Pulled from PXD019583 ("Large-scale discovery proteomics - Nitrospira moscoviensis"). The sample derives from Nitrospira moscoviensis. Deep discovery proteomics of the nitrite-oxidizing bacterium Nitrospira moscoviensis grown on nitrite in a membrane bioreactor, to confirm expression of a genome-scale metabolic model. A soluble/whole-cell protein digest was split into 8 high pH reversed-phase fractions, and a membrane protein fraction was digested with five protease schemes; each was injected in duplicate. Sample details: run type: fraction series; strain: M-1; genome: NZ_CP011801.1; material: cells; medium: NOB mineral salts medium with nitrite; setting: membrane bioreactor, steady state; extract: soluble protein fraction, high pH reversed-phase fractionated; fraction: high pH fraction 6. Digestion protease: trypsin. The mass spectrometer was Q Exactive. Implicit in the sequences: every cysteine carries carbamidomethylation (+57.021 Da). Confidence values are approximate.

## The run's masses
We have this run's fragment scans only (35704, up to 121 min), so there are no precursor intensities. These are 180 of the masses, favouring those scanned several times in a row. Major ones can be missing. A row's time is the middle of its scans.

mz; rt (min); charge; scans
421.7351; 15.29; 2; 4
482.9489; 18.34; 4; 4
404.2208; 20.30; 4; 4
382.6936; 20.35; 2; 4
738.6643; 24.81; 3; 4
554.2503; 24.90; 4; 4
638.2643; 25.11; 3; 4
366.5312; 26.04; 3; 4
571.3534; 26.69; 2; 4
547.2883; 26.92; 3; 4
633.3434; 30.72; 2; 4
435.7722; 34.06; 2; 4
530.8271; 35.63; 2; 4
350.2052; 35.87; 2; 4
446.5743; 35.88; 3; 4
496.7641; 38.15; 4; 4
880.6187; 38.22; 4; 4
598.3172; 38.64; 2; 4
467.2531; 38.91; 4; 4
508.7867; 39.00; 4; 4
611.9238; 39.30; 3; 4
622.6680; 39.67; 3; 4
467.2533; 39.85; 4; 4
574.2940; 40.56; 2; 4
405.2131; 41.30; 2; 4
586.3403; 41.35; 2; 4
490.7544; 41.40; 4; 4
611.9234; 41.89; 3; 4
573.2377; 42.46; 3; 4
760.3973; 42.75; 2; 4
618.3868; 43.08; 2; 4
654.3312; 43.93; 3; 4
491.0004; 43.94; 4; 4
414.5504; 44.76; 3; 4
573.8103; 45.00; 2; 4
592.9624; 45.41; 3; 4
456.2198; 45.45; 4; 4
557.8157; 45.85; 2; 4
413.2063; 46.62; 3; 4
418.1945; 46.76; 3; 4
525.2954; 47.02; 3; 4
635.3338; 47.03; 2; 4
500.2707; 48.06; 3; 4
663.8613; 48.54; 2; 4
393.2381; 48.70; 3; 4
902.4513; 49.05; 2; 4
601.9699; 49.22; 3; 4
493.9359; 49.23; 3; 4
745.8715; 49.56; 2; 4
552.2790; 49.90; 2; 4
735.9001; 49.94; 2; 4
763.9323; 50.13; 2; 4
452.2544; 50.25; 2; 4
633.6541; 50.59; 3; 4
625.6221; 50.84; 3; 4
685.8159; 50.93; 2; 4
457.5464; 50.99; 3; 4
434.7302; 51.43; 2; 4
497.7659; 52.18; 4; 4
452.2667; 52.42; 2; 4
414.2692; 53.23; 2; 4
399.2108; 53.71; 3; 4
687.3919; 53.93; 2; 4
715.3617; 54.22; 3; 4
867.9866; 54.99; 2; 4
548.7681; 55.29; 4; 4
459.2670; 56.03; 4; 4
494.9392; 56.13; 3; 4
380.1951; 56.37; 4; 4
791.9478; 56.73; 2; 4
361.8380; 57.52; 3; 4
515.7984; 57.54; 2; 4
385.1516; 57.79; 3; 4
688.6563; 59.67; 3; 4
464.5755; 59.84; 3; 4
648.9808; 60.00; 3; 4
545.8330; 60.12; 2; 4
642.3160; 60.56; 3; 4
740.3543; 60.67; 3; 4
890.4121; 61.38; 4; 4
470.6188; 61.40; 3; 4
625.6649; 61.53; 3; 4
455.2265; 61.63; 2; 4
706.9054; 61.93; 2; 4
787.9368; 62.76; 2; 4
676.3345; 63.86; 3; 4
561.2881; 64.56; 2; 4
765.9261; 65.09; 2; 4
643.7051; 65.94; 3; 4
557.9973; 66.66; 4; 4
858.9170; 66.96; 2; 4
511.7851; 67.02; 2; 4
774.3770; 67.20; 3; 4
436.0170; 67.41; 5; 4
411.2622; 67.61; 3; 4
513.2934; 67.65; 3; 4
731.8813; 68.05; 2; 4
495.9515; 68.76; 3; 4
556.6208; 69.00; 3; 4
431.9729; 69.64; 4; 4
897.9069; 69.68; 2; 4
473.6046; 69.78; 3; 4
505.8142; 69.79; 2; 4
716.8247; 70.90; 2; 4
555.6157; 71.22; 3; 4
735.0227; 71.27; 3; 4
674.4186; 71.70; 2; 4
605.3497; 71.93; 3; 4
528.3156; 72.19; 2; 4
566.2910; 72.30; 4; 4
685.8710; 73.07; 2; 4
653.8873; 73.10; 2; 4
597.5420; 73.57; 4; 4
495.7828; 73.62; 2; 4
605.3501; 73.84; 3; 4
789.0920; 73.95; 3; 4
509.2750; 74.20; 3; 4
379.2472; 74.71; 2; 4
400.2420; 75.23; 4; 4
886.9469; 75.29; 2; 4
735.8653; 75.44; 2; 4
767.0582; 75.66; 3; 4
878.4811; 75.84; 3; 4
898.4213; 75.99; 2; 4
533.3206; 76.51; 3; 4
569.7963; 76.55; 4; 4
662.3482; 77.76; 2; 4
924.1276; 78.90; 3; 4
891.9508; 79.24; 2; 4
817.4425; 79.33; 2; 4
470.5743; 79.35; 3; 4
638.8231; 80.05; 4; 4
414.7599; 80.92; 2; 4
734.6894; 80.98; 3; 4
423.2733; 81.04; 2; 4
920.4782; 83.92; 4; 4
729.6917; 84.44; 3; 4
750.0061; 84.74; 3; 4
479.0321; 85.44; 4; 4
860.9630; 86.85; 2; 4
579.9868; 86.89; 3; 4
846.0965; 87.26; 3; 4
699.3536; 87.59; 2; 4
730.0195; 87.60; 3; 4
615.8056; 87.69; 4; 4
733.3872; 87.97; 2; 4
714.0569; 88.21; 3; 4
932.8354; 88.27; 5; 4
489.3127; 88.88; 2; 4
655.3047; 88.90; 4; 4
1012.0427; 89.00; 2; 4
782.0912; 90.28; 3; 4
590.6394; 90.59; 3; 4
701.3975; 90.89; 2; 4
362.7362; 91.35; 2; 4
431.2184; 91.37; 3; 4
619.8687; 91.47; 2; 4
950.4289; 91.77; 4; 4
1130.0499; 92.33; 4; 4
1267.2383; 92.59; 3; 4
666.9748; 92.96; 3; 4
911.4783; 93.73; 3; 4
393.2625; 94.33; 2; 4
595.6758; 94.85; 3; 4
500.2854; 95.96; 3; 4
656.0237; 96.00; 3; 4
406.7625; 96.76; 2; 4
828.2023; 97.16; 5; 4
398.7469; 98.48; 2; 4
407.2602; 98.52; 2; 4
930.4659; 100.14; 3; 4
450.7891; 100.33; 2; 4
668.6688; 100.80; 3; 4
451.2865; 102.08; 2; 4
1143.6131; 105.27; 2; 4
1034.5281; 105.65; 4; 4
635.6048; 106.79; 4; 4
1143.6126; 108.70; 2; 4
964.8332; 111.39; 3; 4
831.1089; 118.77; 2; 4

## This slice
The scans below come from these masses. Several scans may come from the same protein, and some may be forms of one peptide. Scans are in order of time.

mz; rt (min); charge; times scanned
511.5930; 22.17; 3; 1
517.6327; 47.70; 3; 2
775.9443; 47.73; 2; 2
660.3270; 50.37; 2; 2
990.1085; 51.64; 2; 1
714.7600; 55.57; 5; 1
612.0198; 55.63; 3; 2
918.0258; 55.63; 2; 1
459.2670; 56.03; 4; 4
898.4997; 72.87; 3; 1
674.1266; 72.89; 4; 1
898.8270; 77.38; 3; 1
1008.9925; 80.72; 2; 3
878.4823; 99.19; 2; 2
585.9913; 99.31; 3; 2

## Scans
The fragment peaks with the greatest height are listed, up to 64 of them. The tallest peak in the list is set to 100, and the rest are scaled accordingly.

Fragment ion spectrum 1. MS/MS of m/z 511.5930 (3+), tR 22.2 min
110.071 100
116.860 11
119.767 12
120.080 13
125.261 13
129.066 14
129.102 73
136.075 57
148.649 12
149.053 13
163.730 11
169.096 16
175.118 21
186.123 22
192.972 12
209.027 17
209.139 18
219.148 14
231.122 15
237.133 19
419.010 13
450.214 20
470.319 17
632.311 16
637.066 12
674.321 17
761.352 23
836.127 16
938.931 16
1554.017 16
What each peak is: 175.118 -> y1 +R | 632.311 -> y5 | 761.352 -> y6 +E | 674.321 -> y11++ | 186.123 -> b2 +GK | 169.096 -> b2-NH3 | 110.071 -> immonium H
Peptide candidates:
- GKHVNVHEGDWVR: 0.90

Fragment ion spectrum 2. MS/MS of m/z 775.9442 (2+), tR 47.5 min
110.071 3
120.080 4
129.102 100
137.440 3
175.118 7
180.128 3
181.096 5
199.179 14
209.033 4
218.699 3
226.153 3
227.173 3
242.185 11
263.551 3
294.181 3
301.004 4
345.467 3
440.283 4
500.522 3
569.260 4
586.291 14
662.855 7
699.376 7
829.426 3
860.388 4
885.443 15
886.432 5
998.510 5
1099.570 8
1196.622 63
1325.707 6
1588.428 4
What each peak is: 175.118 -> y1 +R | 586.291 -> y5 | 699.376 -> y6 +I | 885.443 -> y8 +GE | 998.510 -> y9 +L | 1099.570 -> y10 +T | 1196.622 -> y11 +P | 662.855 -> y12++ +K | 227.173 -> b2 +IL | 569.260 -> y5-NH3 | 199.179 -> a2 | 226.153 -> internal KP | 242.185 -> internal LK | 440.283 -> internal LKPT
Peptide candidates:
- ILKPTLGEIPGQER: 0.99

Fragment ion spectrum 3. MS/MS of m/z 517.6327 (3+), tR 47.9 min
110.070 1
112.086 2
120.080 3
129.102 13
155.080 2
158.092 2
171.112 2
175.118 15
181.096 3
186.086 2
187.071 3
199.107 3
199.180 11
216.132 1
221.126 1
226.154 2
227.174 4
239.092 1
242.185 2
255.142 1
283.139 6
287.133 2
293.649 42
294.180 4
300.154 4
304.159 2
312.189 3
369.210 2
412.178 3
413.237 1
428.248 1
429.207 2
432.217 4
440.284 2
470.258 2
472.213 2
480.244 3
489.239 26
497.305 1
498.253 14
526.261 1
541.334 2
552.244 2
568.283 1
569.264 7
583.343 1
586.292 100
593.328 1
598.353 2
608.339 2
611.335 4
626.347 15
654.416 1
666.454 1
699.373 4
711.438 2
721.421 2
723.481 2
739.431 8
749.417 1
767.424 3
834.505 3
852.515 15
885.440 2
The same neutral mass as scan 2, in a different charge state and at about the same time. Shared peaks include that scan's b2, y1, y5, y6 and y8.
What each peak is: 175.118 -> y1 +R | 304.159 -> y2 +E | 432.217 -> y3 +Q | 489.239 -> y4 +G | 586.292 -> y5 +P | 293.649 -> y5++ | 699.373 -> y6 +I | 885.440 -> y8 +GE | 227.174 -> b2 +IL | 666.454 -> b6 | 852.515 -> b8 +GE | 158.092 -> y1-NH3 | 287.133 -> y2-NH3 | 472.213 -> y4-NH3 | 568.283 -> y5-H2O | 569.264 -> y5-NH3 | 834.505 -> b8-H2O | 199.180 -> a2 | 155.080 -> internal PG | 171.112 -> internal LG | 181.096 -> internal PT-H2O | 186.086 -> internal GQ | 187.071 -> internal GE | 199.107 -> internal PT | 226.154 -> internal KP | 242.185 -> internal LK | 283.139 -> internal PGQ | 294.180 -> internal PTL-H2O | 300.154 -> internal LGE | 312.189 -> internal PTL | 369.210 -> internal PTLG | 412.178 -> internal PGQE | 413.237 -> internal LGEI | 440.284 -> internal LKPT | 498.253 -> internal PTLGE | 611.335 -> internal PTLGEI | 112.086 -> immonium R-NH3
Peptide candidates:
- ILKPTLGEIPGQER: 0.99

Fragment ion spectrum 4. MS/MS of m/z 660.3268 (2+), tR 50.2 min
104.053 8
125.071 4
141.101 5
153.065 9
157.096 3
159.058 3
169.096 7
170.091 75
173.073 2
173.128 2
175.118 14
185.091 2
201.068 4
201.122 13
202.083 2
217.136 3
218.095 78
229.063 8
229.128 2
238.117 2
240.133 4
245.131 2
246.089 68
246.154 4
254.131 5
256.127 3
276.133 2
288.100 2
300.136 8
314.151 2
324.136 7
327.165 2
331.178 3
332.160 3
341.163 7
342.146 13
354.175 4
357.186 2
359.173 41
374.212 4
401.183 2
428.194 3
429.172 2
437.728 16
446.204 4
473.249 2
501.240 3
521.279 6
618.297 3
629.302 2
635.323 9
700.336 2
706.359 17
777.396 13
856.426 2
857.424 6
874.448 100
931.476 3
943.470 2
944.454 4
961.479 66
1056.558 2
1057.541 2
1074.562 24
What each peak is: 175.118 -> y1 +R | 246.154 -> y2 +A | 374.212 -> y3 +Q | 521.279 -> y4 +F | 635.323 -> y5 +N | 706.359 -> y6 +A | 777.396 -> y7 +A | 874.448 -> y8 +P | 437.728 -> y8++ | 961.479 -> y9 +S | 1074.562 -> y10 +L | 246.089 -> b2 +NM | 359.173 -> b3 +L | 446.204 -> b4 +S | 229.128 -> y2-NH3 | 357.186 -> y3-NH3 | 618.297 -> y5-NH3 | 857.424 -> y8-NH3 | 943.470 -> y9-H2O | 944.454 -> y9-NH3 | 1056.558 -> y10-H2O | 1057.541 -> y10-NH3 | 229.063 -> b2-NH3 | 341.163 -> b3-H2O | 342.146 -> b3-NH3 | 428.194 -> b4-H2O | 218.095 -> a2 | 331.178 -> a3 | 141.101 -> internal PA-CO | 157.096 -> internal SP-CO | 169.096 -> internal PA | 173.128 -> internal LS-CO | 185.091 -> internal SP | 201.122 -> internal LS | 217.136 -> internal ML-CO | 238.117 -> internal SPA-H2O | 240.133 -> internal PAA | 245.131 -> internal ML | 256.127 -> internal SPA | 276.133 -> internal FQ | 314.151 -> internal MLS-H2O | 327.165 -> internal SPAA | 332.160 -> internal MLS | 354.175 -> internal PAAN | 501.240 -> internal PAANF | 629.302 -> internal PAANFQ | 104.053 -> immonium M
Peptide candidates:
- NMLSPAANFQAR: 0.90

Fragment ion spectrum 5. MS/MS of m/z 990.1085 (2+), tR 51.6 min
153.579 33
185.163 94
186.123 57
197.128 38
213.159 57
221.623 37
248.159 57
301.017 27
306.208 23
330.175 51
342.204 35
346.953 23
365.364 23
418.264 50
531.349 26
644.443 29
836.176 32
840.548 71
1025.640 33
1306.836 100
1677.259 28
What each peak is: 248.159 -> y2 +TK | 418.264 -> y4 +GI | 531.349 -> y5 +L | 644.443 -> y6 +L | 840.548 -> y8 +PV | 1306.836 -> y13 | 213.159 -> b2 +VL | 342.204 -> b3 +E | 185.163 -> a2 | 186.123 -> internal GK | 197.128 -> internal PV | 330.175 -> internal SGGK
Peptide candidates:
- VLESGGKPALGKPVLLGITK at M+2: 0.90

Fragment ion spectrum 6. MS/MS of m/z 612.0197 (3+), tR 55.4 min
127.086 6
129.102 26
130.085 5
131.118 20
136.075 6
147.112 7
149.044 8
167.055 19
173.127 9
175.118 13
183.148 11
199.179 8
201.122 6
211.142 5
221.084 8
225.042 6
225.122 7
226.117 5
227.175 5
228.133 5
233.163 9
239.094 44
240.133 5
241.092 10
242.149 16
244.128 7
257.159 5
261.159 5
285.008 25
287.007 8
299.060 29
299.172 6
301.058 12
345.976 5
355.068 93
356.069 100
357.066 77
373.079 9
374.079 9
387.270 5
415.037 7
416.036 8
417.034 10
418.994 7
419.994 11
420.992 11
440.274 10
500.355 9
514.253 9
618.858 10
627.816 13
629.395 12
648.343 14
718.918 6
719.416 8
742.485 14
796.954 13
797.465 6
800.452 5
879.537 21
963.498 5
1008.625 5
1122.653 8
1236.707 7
What each peak is: 175.118 -> y1 +R | 387.270 -> y3 +IV | 500.355 -> y4 +I | 629.395 -> y5 +E | 742.485 -> y6 +I | 879.537 -> y7 +H | 440.274 -> y7++ | 1122.653 -> y9 +DK | 1236.707 -> y10 +N | 618.858 -> y10++ | 718.918 -> y12++ +SI | 796.954 -> y14++ +GV | 242.149 -> b2 +LQ | 299.172 -> b3 +G | 257.159 -> y2-NH3 | 225.122 -> b2-NH3 | 719.416 -> y12++ M+1
Peptide candidates:
- LQGVSINDKHIEIIVR: 0.99

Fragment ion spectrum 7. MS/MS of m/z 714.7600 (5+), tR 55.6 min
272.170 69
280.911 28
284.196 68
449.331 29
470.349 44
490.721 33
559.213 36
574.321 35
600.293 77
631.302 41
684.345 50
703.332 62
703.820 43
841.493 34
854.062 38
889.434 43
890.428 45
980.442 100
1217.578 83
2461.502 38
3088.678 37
What each peak is: 272.170 -> y2 +PR | 631.302 -> y5 +TEE | 980.442 -> y8 +PDH | 490.721 -> y8++ | 284.196 -> b3 +AVI
Peptide candidates:
- AVILSAGGVIEPHHLHLSSSASPAQEPDHTEEPR at M+1: 0.55

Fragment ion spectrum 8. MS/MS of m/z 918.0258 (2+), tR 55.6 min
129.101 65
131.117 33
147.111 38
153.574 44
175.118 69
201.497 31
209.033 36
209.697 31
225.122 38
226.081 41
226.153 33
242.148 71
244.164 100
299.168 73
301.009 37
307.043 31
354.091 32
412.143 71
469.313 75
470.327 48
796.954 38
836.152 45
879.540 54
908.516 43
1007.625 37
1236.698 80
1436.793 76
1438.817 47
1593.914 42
What each peak is: 175.118 -> y1 +R | 879.540 -> y7 | 1007.625 -> y8 +K | 1236.698 -> y10 +ND | 1436.793 -> y12 +SI | 796.954 -> y14++ +GV | 242.148 -> b2 +LQ | 299.168 -> b3 +G | 225.122 -> b2-NH3 | 908.516 -> precursor-H2O++
Peptide candidates:
- LQGVSINDKHIEIIVR at M+1: 0.90

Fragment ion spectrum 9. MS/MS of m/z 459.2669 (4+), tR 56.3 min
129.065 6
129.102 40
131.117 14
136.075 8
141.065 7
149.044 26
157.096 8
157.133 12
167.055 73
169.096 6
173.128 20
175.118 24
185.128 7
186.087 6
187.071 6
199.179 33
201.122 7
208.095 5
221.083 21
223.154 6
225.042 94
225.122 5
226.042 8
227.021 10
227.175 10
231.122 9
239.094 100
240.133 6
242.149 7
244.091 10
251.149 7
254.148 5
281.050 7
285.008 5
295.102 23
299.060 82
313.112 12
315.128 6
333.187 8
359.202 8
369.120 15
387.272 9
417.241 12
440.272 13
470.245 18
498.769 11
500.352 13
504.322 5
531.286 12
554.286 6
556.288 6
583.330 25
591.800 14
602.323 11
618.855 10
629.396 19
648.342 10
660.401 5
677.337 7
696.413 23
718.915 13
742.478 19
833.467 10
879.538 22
Same neutral mass as scan 6, at another charge. The peaks in common include that scan's y3, y4, y5, y6, y7, y7++, y10++ and y12++.
What each peak is: 175.118 -> y1 +R | 387.272 -> y3 +IV | 500.352 -> y4 +I | 629.396 -> y5 +E | 742.478 -> y6 +I | 879.538 -> y7 +H | 440.272 -> y7++ | 504.322 -> y8++ +K | 618.855 -> y10++ +ND | 718.915 -> y12++ +SI | 242.149 -> b2 +LQ | 225.122 -> b2-NH3
Peptide candidates:
- LQGVSINDKHIEIIVR: 0.99
Probable second peptide in the scan: ILAGGELADYHLLHSAR, charge 4, m/z 459.75; its peaks: 227.175 -> b2 | 333.187 -> y3 | 470.245 -> y4 | 583.330 -> y5 | 696.413 -> y6 | 833.467 -> y7

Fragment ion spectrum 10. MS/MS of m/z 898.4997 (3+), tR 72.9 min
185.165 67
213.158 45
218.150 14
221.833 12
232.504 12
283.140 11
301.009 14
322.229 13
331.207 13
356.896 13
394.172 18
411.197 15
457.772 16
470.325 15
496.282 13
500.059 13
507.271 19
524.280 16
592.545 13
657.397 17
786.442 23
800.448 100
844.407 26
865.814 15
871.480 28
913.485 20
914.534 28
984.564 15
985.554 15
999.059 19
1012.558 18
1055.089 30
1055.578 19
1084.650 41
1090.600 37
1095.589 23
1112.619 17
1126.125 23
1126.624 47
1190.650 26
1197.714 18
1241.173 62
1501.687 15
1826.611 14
What each peak is: 331.207 -> y3 +VGR | 657.397 -> y6 +NVI | 786.442 -> y7 +E | 914.534 -> y8 +K | 457.772 -> y8++ | 1084.650 -> y10 +GL | 1197.714 -> y11 +L | 1055.089 -> y19++ | 1090.600 -> y20++ +A | 1126.125 -> y21++ +A | 1190.650 -> y22++ +E | 1241.173 -> y23++ +T | 213.158 -> b2 +VL | 496.282 -> b5-H2O | 185.165 -> a2 | 1126.624 -> y21++ M+1
Peptide candidates:
- VLTEAAINGREDNLLGLKENVIVGR: 0.90

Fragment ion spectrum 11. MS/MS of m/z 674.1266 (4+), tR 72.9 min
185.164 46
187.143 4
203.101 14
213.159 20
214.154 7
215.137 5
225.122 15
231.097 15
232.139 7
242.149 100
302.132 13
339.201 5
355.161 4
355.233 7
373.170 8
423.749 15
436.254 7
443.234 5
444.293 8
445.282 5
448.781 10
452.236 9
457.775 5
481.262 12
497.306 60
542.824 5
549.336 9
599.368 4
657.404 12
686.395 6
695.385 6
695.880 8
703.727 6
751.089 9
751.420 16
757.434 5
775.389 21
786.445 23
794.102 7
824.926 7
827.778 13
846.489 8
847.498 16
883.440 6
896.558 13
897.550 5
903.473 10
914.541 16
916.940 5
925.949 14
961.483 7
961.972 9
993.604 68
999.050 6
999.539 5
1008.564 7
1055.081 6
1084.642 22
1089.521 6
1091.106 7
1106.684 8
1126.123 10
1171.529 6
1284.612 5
Same neutral mass as scan 10, in a different charge state and at about the same time. Shared peaks include scan 10's b2, y6, y7, y8, y8++, y10, y19++ and y21++.
What each peak is: 232.139 -> y2 +GR | 444.293 -> y4 +IV | 657.404 -> y6 +NV | 786.445 -> y7 +E | 914.541 -> y8 +K | 457.775 -> y8++ | 1084.642 -> y10 +GL | 542.824 -> y10++ | 599.368 -> y11++ +L | 1055.081 -> y19++ | 703.727 -> y19+++ | 1126.123 -> y21++ +AA | 751.089 -> y21+++ | 794.102 -> y22+++ +E | 827.778 -> y23+++ +T | 213.159 -> b2 +VL | 824.926 -> b16-H2O++ | 185.164 -> a2 | 302.132 -> internal TEA | 373.170 -> internal TEAA | 751.420 -> y21+++ M+1
Peptide candidates:
- VLTEAAINGREDNLLGLKENVIVGR: 0.90
Probable second peptide in the scan: LQIPPQLIAQVK, charge 2, m/z 674.42; its peaks: 242.149 -> b2 | 355.233 -> b3 | 549.336 -> b5 | 896.558 -> y8 | 993.604 -> y9 | 1106.684 -> y10

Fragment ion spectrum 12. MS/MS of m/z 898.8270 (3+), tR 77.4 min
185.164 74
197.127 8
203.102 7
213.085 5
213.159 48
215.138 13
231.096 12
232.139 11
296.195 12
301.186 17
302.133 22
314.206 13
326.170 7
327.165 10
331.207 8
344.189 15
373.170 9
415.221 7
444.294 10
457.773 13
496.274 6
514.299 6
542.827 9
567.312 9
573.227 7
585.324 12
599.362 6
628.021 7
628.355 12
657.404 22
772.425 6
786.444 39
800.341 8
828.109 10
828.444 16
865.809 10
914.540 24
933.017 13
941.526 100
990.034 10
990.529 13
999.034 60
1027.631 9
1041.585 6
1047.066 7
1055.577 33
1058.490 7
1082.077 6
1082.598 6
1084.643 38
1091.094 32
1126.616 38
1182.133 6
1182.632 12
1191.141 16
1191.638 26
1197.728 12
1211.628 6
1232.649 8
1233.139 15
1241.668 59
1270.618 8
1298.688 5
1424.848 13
Relative to scan 11, this peptide measures about 0.98 Da heavier. The peaks in common include scan 11's y4, y6, y7, y8, y8++, y10, y10++ and y11++. Moved by the same mass, divided by the ion's charge: scan 11's y19++ to 1055.577, y21++ to 1126.616, y23+++ to 828.109.
What each peak is: 232.139 -> y2 +GR | 331.207 -> y3 +V | 444.294 -> y4 +I | 657.404 -> y6 +NV | 786.444 -> y7 +E | 914.540 -> y8 +K | 457.773 -> y8++ | 1027.631 -> y9 +L | 1084.643 -> y10 +G | 542.827 -> y10++ | 1197.728 -> y11 +L | 599.362 -> y11++ | 1424.848 -> y13 +NL | 941.526 -> y17++ | 999.034 -> y18++ +N[Deamidated] | 1055.577 -> y19++ +I | 1091.094 -> y20++ +A | 1126.616 -> y21++ +A | 1191.141 -> y22++ +E | 1241.668 -> y23++ +T | 828.109 -> y23+++ | 865.809 -> y24+++ +L | 213.159 -> b2 +VL | 314.206 -> b3 +T | 585.324 -> b6 +EAA | 1270.618 -> b12 | 1182.632 -> b22++ | 933.017 -> y17-NH3++ | 990.034 -> y18-H2O++ | 990.529 -> y18-NH3++ | 1047.066 -> y19-NH3++ | 1082.077 -> y20-H2O++ | 1082.598 -> y20-NH3++ | 1182.133 -> y22-H2O++ | 1232.649 -> y23-H2O++ | 1233.139 -> y23-NH3++ | 296.195 -> b3-H2O | 496.274 -> b5-H2O | 567.312 -> b6-H2O | 185.164 -> a2 | 197.127 -> internal LT-H2O | 203.102 -> internal TE-CO | 213.085 -> internal TE-H2O | 215.138 -> internal LT | 231.096 -> internal TE | 302.133 -> internal TEA | 373.170 -> internal TEAA | 828.444 -> y23+++ M+1 | 1191.638 -> y22++ M+1
Peptide candidates:
- VLTEAAIN[Deamidated]GREDNLLGLKENVIVGR: 0.99

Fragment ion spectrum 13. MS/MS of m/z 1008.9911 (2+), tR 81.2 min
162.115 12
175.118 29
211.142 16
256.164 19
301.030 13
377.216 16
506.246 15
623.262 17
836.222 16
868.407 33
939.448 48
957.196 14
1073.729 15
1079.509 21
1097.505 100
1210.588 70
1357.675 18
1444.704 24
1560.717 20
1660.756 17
What each peak is: 175.118 -> y1 +R | 377.216 -> y3 +TT | 506.246 -> y4 +E | 868.407 -> y7 +SFQ | 939.448 -> y8 +A | 1097.505 -> y10 +SA | 1210.588 -> y11 +I | 1357.675 -> y12 +F | 1444.704 -> y13 +S | 1660.756 -> y15 +TD | 256.164 -> b3 +AAL | 1079.509 -> y10-H2O
Peptide candidates:
- AALTTDSFISAASFQETTR: 0.99

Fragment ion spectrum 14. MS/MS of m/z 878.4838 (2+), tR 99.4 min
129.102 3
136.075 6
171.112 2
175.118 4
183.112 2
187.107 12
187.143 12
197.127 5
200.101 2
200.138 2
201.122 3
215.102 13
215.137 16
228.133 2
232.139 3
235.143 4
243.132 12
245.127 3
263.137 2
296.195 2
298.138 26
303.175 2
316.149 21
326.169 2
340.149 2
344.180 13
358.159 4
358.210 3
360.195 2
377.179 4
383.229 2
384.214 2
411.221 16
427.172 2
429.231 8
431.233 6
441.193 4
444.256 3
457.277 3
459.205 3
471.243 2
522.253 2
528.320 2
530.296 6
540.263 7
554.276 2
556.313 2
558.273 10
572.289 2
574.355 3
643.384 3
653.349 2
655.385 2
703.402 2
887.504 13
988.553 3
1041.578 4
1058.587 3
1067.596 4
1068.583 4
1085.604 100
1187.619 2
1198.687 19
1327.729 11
What each peak is: 175.118 -> y1 +R | 232.139 -> y2 +G | 360.195 -> y3 +Q | 431.233 -> y4 +A | 530.296 -> y5 +V | 643.384 -> y6 +I | 887.504 -> y8 +PF | 444.256 -> y8++ | 988.553 -> y9 +T | 1085.604 -> y10 +P | 1198.687 -> y11 +L | 1327.729 -> y12 +E | 215.102 -> b2 +DV | 316.149 -> b3 +T | 429.231 -> b4 +L | 558.273 -> b5 +E | 1067.596 -> y10-H2O | 1068.583 -> y10-NH3 | 298.138 -> b3-H2O | 411.221 -> b4-H2O | 540.263 -> b5-H2O | 653.349 -> b6-H2O | 187.107 -> a2 | 171.112 -> internal VA | 183.112 -> internal VT-H2O | 187.143 -> internal TL-CO | 197.127 -> internal TL-H2O | 200.101 -> internal AQ | 201.122 -> internal VT | 215.137 -> internal TL | 243.132 -> internal LE | 245.127 -> internal PF | 326.169 -> internal TLE-H2O | 344.180 -> internal TLE | 358.210 -> internal PFI | 457.277 -> internal PFIV | 556.313 -> internal PTPFI
Peptide candidates:
- DVTLELPTPFIVAQGR: 0.99

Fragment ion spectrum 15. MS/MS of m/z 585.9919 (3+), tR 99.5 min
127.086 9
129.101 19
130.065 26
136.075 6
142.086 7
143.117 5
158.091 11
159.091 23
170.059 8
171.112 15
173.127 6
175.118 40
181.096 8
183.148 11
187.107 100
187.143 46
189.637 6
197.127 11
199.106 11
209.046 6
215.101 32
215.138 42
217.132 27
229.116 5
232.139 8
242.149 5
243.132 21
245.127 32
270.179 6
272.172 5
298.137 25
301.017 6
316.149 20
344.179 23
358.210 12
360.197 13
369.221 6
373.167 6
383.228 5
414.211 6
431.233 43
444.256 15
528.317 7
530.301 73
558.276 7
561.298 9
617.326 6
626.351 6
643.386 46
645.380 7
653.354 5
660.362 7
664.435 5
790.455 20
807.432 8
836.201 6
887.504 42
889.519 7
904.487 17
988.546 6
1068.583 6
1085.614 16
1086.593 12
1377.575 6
The same neutral mass as scan 14, in a different charge state and at about the same time. Shared peaks include that scan's y3, y4, y5, y6, y8, y8++, y9 and y10.
What each peak is: 175.118 -> y1 +R | 232.139 -> y2 +G | 360.197 -> y3 +Q | 431.233 -> y4 +A | 530.301 -> y5 +V | 643.386 -> y6 +I | 790.455 -> y7 +F | 887.504 -> y8 +P | 444.256 -> y8++ | 988.546 -> y9 +T | 1085.614 -> y10 +P | 215.101 -> b2 +DV | 316.149 -> b3 +T | 558.276 -> b5 +LE | 158.091 -> y1-NH3 | 414.211 -> y4-NH3 | 1068.583 -> y10-NH3 | 298.137 -> b3-H2O | 187.107 -> a2 | 143.117 -> internal VA-CO | 171.112 -> internal VA | 181.096 -> internal PT-H2O | 187.143 -> internal TL-CO | 197.127 -> internal TL-H2O | 199.106 -> internal PT | 215.138 -> internal TL | 217.132 -> internal PF-CO | 243.132 -> internal LE | 245.127 -> internal PF | 344.179 -> internal TLE | 358.210 -> internal PFI | 528.317 -> internal PFIVA
Peptide candidates:
- DVTLELPTPFIVAQGR: 0.99

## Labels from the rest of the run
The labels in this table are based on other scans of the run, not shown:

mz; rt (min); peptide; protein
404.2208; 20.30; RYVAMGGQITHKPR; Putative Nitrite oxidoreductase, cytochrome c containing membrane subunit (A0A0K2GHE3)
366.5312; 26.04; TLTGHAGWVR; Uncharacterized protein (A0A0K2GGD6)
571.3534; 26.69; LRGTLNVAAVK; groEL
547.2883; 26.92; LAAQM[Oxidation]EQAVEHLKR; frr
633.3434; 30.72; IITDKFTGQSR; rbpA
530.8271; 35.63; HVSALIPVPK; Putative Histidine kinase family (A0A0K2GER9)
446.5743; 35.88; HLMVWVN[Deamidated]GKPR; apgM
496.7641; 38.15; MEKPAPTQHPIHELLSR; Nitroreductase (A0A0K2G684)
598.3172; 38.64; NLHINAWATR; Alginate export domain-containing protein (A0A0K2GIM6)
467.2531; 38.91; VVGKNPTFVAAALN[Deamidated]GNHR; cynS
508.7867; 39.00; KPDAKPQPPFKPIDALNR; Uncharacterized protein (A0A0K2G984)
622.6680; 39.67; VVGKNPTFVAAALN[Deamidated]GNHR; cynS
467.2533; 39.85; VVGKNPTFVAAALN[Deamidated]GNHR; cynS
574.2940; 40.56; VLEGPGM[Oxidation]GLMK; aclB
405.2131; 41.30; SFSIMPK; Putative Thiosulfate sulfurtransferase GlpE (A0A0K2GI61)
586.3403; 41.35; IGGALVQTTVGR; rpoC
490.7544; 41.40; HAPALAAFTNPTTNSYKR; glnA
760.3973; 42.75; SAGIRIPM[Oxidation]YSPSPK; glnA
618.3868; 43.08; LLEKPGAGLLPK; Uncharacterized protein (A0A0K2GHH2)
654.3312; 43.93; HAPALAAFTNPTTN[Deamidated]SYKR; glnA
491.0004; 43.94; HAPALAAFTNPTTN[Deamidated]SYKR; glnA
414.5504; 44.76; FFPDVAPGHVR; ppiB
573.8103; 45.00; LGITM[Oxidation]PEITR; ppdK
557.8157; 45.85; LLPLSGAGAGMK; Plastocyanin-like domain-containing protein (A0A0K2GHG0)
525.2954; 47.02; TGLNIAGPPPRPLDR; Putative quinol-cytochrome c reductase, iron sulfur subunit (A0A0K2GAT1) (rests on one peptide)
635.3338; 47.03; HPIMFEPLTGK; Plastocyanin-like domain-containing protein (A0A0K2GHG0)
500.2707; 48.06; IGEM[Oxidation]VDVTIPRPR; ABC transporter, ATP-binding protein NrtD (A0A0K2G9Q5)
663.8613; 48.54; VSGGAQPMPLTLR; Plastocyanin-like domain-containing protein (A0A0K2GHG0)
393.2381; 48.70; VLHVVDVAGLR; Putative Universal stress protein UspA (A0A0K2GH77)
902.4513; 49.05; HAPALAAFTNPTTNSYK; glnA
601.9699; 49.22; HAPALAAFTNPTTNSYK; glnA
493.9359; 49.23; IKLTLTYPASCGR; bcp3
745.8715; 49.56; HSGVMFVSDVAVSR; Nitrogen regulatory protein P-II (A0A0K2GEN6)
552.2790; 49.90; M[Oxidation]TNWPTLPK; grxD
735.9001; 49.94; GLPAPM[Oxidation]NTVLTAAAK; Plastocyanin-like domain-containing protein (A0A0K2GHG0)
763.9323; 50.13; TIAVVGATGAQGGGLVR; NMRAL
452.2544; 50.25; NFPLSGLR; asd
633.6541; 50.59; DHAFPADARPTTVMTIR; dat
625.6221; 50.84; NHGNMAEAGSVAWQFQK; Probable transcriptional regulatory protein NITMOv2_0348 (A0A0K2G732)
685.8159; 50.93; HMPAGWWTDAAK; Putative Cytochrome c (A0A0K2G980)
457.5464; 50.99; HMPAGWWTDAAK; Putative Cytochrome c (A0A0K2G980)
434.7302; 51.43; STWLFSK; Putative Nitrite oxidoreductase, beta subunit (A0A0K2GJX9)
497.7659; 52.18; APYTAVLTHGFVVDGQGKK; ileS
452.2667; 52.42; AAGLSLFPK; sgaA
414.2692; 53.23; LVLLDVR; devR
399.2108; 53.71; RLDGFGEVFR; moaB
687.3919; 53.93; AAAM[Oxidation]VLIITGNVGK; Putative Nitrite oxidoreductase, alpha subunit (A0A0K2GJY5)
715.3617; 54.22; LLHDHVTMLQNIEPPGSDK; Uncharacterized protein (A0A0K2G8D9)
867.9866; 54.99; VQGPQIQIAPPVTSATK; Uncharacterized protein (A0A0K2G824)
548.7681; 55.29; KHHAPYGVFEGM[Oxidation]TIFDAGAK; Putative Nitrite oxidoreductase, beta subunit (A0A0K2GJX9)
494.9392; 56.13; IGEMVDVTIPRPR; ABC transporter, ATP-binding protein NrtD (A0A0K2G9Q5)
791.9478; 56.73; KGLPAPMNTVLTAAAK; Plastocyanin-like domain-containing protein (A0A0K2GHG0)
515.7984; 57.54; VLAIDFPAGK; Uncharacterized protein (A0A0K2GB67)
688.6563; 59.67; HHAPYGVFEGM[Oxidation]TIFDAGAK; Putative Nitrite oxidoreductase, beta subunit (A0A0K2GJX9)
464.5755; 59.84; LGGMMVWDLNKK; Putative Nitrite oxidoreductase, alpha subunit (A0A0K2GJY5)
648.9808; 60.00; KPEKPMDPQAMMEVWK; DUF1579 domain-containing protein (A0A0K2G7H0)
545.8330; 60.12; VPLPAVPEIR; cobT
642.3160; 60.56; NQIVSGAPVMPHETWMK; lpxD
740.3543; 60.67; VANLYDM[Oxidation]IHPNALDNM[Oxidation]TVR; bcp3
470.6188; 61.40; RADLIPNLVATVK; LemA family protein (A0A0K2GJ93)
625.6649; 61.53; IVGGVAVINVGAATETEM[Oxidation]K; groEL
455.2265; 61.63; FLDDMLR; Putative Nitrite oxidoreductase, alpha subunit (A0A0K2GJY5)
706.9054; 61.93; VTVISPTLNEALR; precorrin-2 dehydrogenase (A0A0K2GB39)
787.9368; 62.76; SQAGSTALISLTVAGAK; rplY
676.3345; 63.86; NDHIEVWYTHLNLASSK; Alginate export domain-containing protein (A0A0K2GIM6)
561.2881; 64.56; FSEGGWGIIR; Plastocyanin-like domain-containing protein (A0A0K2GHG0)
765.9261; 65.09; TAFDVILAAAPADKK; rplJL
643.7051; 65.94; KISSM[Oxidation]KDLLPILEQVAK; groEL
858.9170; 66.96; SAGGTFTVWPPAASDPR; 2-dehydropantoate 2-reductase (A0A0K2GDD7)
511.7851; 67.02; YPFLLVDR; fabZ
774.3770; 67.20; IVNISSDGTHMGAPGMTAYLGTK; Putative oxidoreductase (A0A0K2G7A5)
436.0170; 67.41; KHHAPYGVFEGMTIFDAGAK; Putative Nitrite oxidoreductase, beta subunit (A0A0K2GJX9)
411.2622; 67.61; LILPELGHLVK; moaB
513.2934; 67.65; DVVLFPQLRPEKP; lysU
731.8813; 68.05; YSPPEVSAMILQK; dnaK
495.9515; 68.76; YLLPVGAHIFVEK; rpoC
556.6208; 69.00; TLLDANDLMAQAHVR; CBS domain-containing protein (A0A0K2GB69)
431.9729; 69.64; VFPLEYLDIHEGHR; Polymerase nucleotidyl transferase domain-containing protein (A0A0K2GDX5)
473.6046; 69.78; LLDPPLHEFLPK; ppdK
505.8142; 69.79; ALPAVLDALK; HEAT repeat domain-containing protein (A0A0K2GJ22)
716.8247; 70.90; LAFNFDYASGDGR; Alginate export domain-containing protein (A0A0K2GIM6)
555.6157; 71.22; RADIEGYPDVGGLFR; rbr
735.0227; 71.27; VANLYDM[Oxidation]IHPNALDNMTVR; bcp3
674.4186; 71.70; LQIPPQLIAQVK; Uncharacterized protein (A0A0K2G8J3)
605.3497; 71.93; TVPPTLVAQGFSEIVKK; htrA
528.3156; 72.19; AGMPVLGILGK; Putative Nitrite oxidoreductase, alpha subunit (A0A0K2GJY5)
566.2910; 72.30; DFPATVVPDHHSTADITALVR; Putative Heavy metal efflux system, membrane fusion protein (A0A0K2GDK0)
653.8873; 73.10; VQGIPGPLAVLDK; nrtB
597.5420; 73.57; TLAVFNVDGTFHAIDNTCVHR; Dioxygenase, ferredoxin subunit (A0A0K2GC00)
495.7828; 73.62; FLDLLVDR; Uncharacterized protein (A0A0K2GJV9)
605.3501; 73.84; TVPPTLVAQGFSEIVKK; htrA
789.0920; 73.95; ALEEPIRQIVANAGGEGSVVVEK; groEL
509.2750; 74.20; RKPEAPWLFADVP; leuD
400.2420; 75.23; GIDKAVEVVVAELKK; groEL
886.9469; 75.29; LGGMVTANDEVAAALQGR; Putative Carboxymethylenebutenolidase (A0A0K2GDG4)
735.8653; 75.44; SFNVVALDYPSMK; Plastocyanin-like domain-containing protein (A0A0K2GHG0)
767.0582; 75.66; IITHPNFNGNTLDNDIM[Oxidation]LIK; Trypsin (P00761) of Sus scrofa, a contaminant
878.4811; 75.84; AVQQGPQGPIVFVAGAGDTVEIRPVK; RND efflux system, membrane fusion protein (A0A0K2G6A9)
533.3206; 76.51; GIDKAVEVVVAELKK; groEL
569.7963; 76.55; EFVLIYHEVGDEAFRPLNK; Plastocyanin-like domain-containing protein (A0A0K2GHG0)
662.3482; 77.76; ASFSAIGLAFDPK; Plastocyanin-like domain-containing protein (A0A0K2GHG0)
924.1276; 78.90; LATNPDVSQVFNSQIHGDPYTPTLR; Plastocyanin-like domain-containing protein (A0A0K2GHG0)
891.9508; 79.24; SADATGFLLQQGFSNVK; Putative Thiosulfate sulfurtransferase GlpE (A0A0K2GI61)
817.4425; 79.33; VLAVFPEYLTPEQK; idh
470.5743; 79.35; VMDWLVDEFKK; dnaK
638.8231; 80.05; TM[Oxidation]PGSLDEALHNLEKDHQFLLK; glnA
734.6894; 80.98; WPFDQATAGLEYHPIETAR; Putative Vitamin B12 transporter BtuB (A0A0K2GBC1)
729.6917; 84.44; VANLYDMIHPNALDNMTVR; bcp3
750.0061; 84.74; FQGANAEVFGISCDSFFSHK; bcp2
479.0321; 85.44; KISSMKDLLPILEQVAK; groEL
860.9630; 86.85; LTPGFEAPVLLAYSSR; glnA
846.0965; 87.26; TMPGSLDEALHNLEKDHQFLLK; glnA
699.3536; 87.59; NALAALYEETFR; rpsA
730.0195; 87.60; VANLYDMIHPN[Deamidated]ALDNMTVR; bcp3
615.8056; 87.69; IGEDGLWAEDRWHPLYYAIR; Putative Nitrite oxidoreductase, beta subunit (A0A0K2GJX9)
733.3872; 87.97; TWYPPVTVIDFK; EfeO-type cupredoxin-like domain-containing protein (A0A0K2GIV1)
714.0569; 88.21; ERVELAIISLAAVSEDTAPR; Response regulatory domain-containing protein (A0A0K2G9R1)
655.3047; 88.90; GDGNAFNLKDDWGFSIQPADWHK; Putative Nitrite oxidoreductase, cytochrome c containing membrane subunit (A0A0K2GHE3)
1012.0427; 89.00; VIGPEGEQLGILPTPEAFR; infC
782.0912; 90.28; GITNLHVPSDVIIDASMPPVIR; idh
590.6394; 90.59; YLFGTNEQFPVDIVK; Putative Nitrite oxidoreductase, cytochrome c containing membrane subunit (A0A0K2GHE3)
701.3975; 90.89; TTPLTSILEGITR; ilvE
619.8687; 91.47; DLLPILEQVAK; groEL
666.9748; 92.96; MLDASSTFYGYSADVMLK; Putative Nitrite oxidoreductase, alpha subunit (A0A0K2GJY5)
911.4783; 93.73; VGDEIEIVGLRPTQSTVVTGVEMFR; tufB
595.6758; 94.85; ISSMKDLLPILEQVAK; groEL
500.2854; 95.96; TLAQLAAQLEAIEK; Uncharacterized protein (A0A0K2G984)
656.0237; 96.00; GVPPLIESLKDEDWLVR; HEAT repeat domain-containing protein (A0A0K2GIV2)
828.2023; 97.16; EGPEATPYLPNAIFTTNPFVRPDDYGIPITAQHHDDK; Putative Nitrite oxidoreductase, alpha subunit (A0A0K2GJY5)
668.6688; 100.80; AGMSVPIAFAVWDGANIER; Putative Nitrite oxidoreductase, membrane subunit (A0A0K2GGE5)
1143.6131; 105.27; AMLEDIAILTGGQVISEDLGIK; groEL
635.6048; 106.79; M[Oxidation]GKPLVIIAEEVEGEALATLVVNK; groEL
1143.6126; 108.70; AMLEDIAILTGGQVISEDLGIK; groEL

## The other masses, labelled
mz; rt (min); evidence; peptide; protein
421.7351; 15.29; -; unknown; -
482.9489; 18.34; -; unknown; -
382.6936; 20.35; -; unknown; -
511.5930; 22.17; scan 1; GKHVNVHEGDWVR; rpoC
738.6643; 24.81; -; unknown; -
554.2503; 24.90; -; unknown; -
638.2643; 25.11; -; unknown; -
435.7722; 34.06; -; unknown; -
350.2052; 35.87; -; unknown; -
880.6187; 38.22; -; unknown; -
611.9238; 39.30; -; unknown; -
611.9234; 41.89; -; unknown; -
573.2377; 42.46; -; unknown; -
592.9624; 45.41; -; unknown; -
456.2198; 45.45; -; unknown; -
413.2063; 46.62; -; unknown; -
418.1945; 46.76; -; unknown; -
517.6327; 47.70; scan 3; ILKPTLGEIPGQER; cobI
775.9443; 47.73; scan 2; ILKPTLGEIPGQER; cobI
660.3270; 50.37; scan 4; NMLSPAANFQAR; Alginate export domain-containing protein (A0A0K2GIM6)
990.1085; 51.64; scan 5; VLESGGKPALGKPVLLGITK at M+2; rpoC
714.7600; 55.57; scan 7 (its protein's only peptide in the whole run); AVILSAGGVIEPHHLHLSSSASPAQEPDHTEEPR at M+1 (uncertain); Sigma-54 dependent transcriptional regulator (A0A0K2GEB8), if the peptide is right (rests on one peptide)
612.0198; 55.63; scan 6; LQGVSINDKHIEIIVR; rpoC
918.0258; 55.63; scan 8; LQGVSINDKHIEIIVR at M+1; rpoC
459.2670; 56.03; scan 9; LQGVSINDKHIEIIVR; rpoC
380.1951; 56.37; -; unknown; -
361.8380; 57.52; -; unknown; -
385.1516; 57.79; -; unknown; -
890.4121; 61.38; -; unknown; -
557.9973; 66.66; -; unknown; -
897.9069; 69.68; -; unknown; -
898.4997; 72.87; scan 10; VLTEAAINGREDNLLGLKENVIVGR; rpoC
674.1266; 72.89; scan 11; VLTEAAINGREDNLLGLKENVIVGR; rpoC
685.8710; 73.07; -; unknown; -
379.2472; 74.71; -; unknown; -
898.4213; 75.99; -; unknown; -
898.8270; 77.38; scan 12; VLTEAAIN[Deamidated]GREDNLLGLKENVIVGR; rpoC
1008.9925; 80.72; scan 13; AALTTDSFISAASFQETTR; rpoC
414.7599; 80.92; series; probably a PEG-type polymer or detergent, one of a series 44.026 Da apart in neutral mass; -
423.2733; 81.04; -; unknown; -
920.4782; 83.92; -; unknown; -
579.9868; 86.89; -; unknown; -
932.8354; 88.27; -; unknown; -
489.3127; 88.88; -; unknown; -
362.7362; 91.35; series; probably a PEG-type polymer or detergent, one of a series 44.026 Da apart in neutral mass; -
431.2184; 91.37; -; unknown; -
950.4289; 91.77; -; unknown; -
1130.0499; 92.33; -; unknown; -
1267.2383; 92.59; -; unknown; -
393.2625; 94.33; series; probably a PEG-type polymer or detergent, one of a series 44.026 Da apart in neutral mass; -
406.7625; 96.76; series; probably a PEG-type polymer or detergent, one of a series 44.026 Da apart in neutral mass; -
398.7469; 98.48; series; probably a PEG-type polymer or detergent, one of a series 44.026 Da apart in neutral mass; -
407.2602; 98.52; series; probably a PEG-type polymer or detergent, one of a series 44.026 Da apart in neutral mass; -
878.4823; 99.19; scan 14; DVTLELPTPFIVAQGR; cbiC
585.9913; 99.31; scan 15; DVTLELPTPFIVAQGR; cbiC
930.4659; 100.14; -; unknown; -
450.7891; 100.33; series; probably a PEG-type polymer or detergent, one of a series 44.026 Da apart in neutral mass; -
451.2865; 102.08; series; probably a PEG-type polymer or detergent, one of a series 44.026 Da apart in neutral mass; -
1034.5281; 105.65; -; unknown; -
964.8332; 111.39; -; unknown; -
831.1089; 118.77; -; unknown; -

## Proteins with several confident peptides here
- Scans 1, 5, 6, 8, 9, 10, 11, 12 and 13: 5 peptides of DNA-directed RNA polymerase subunit beta' (rpoC, A0A0K2G9J9). These scans cover residues 1182-1194, 1232-1247 and 1281-1344 of its 1395 residues.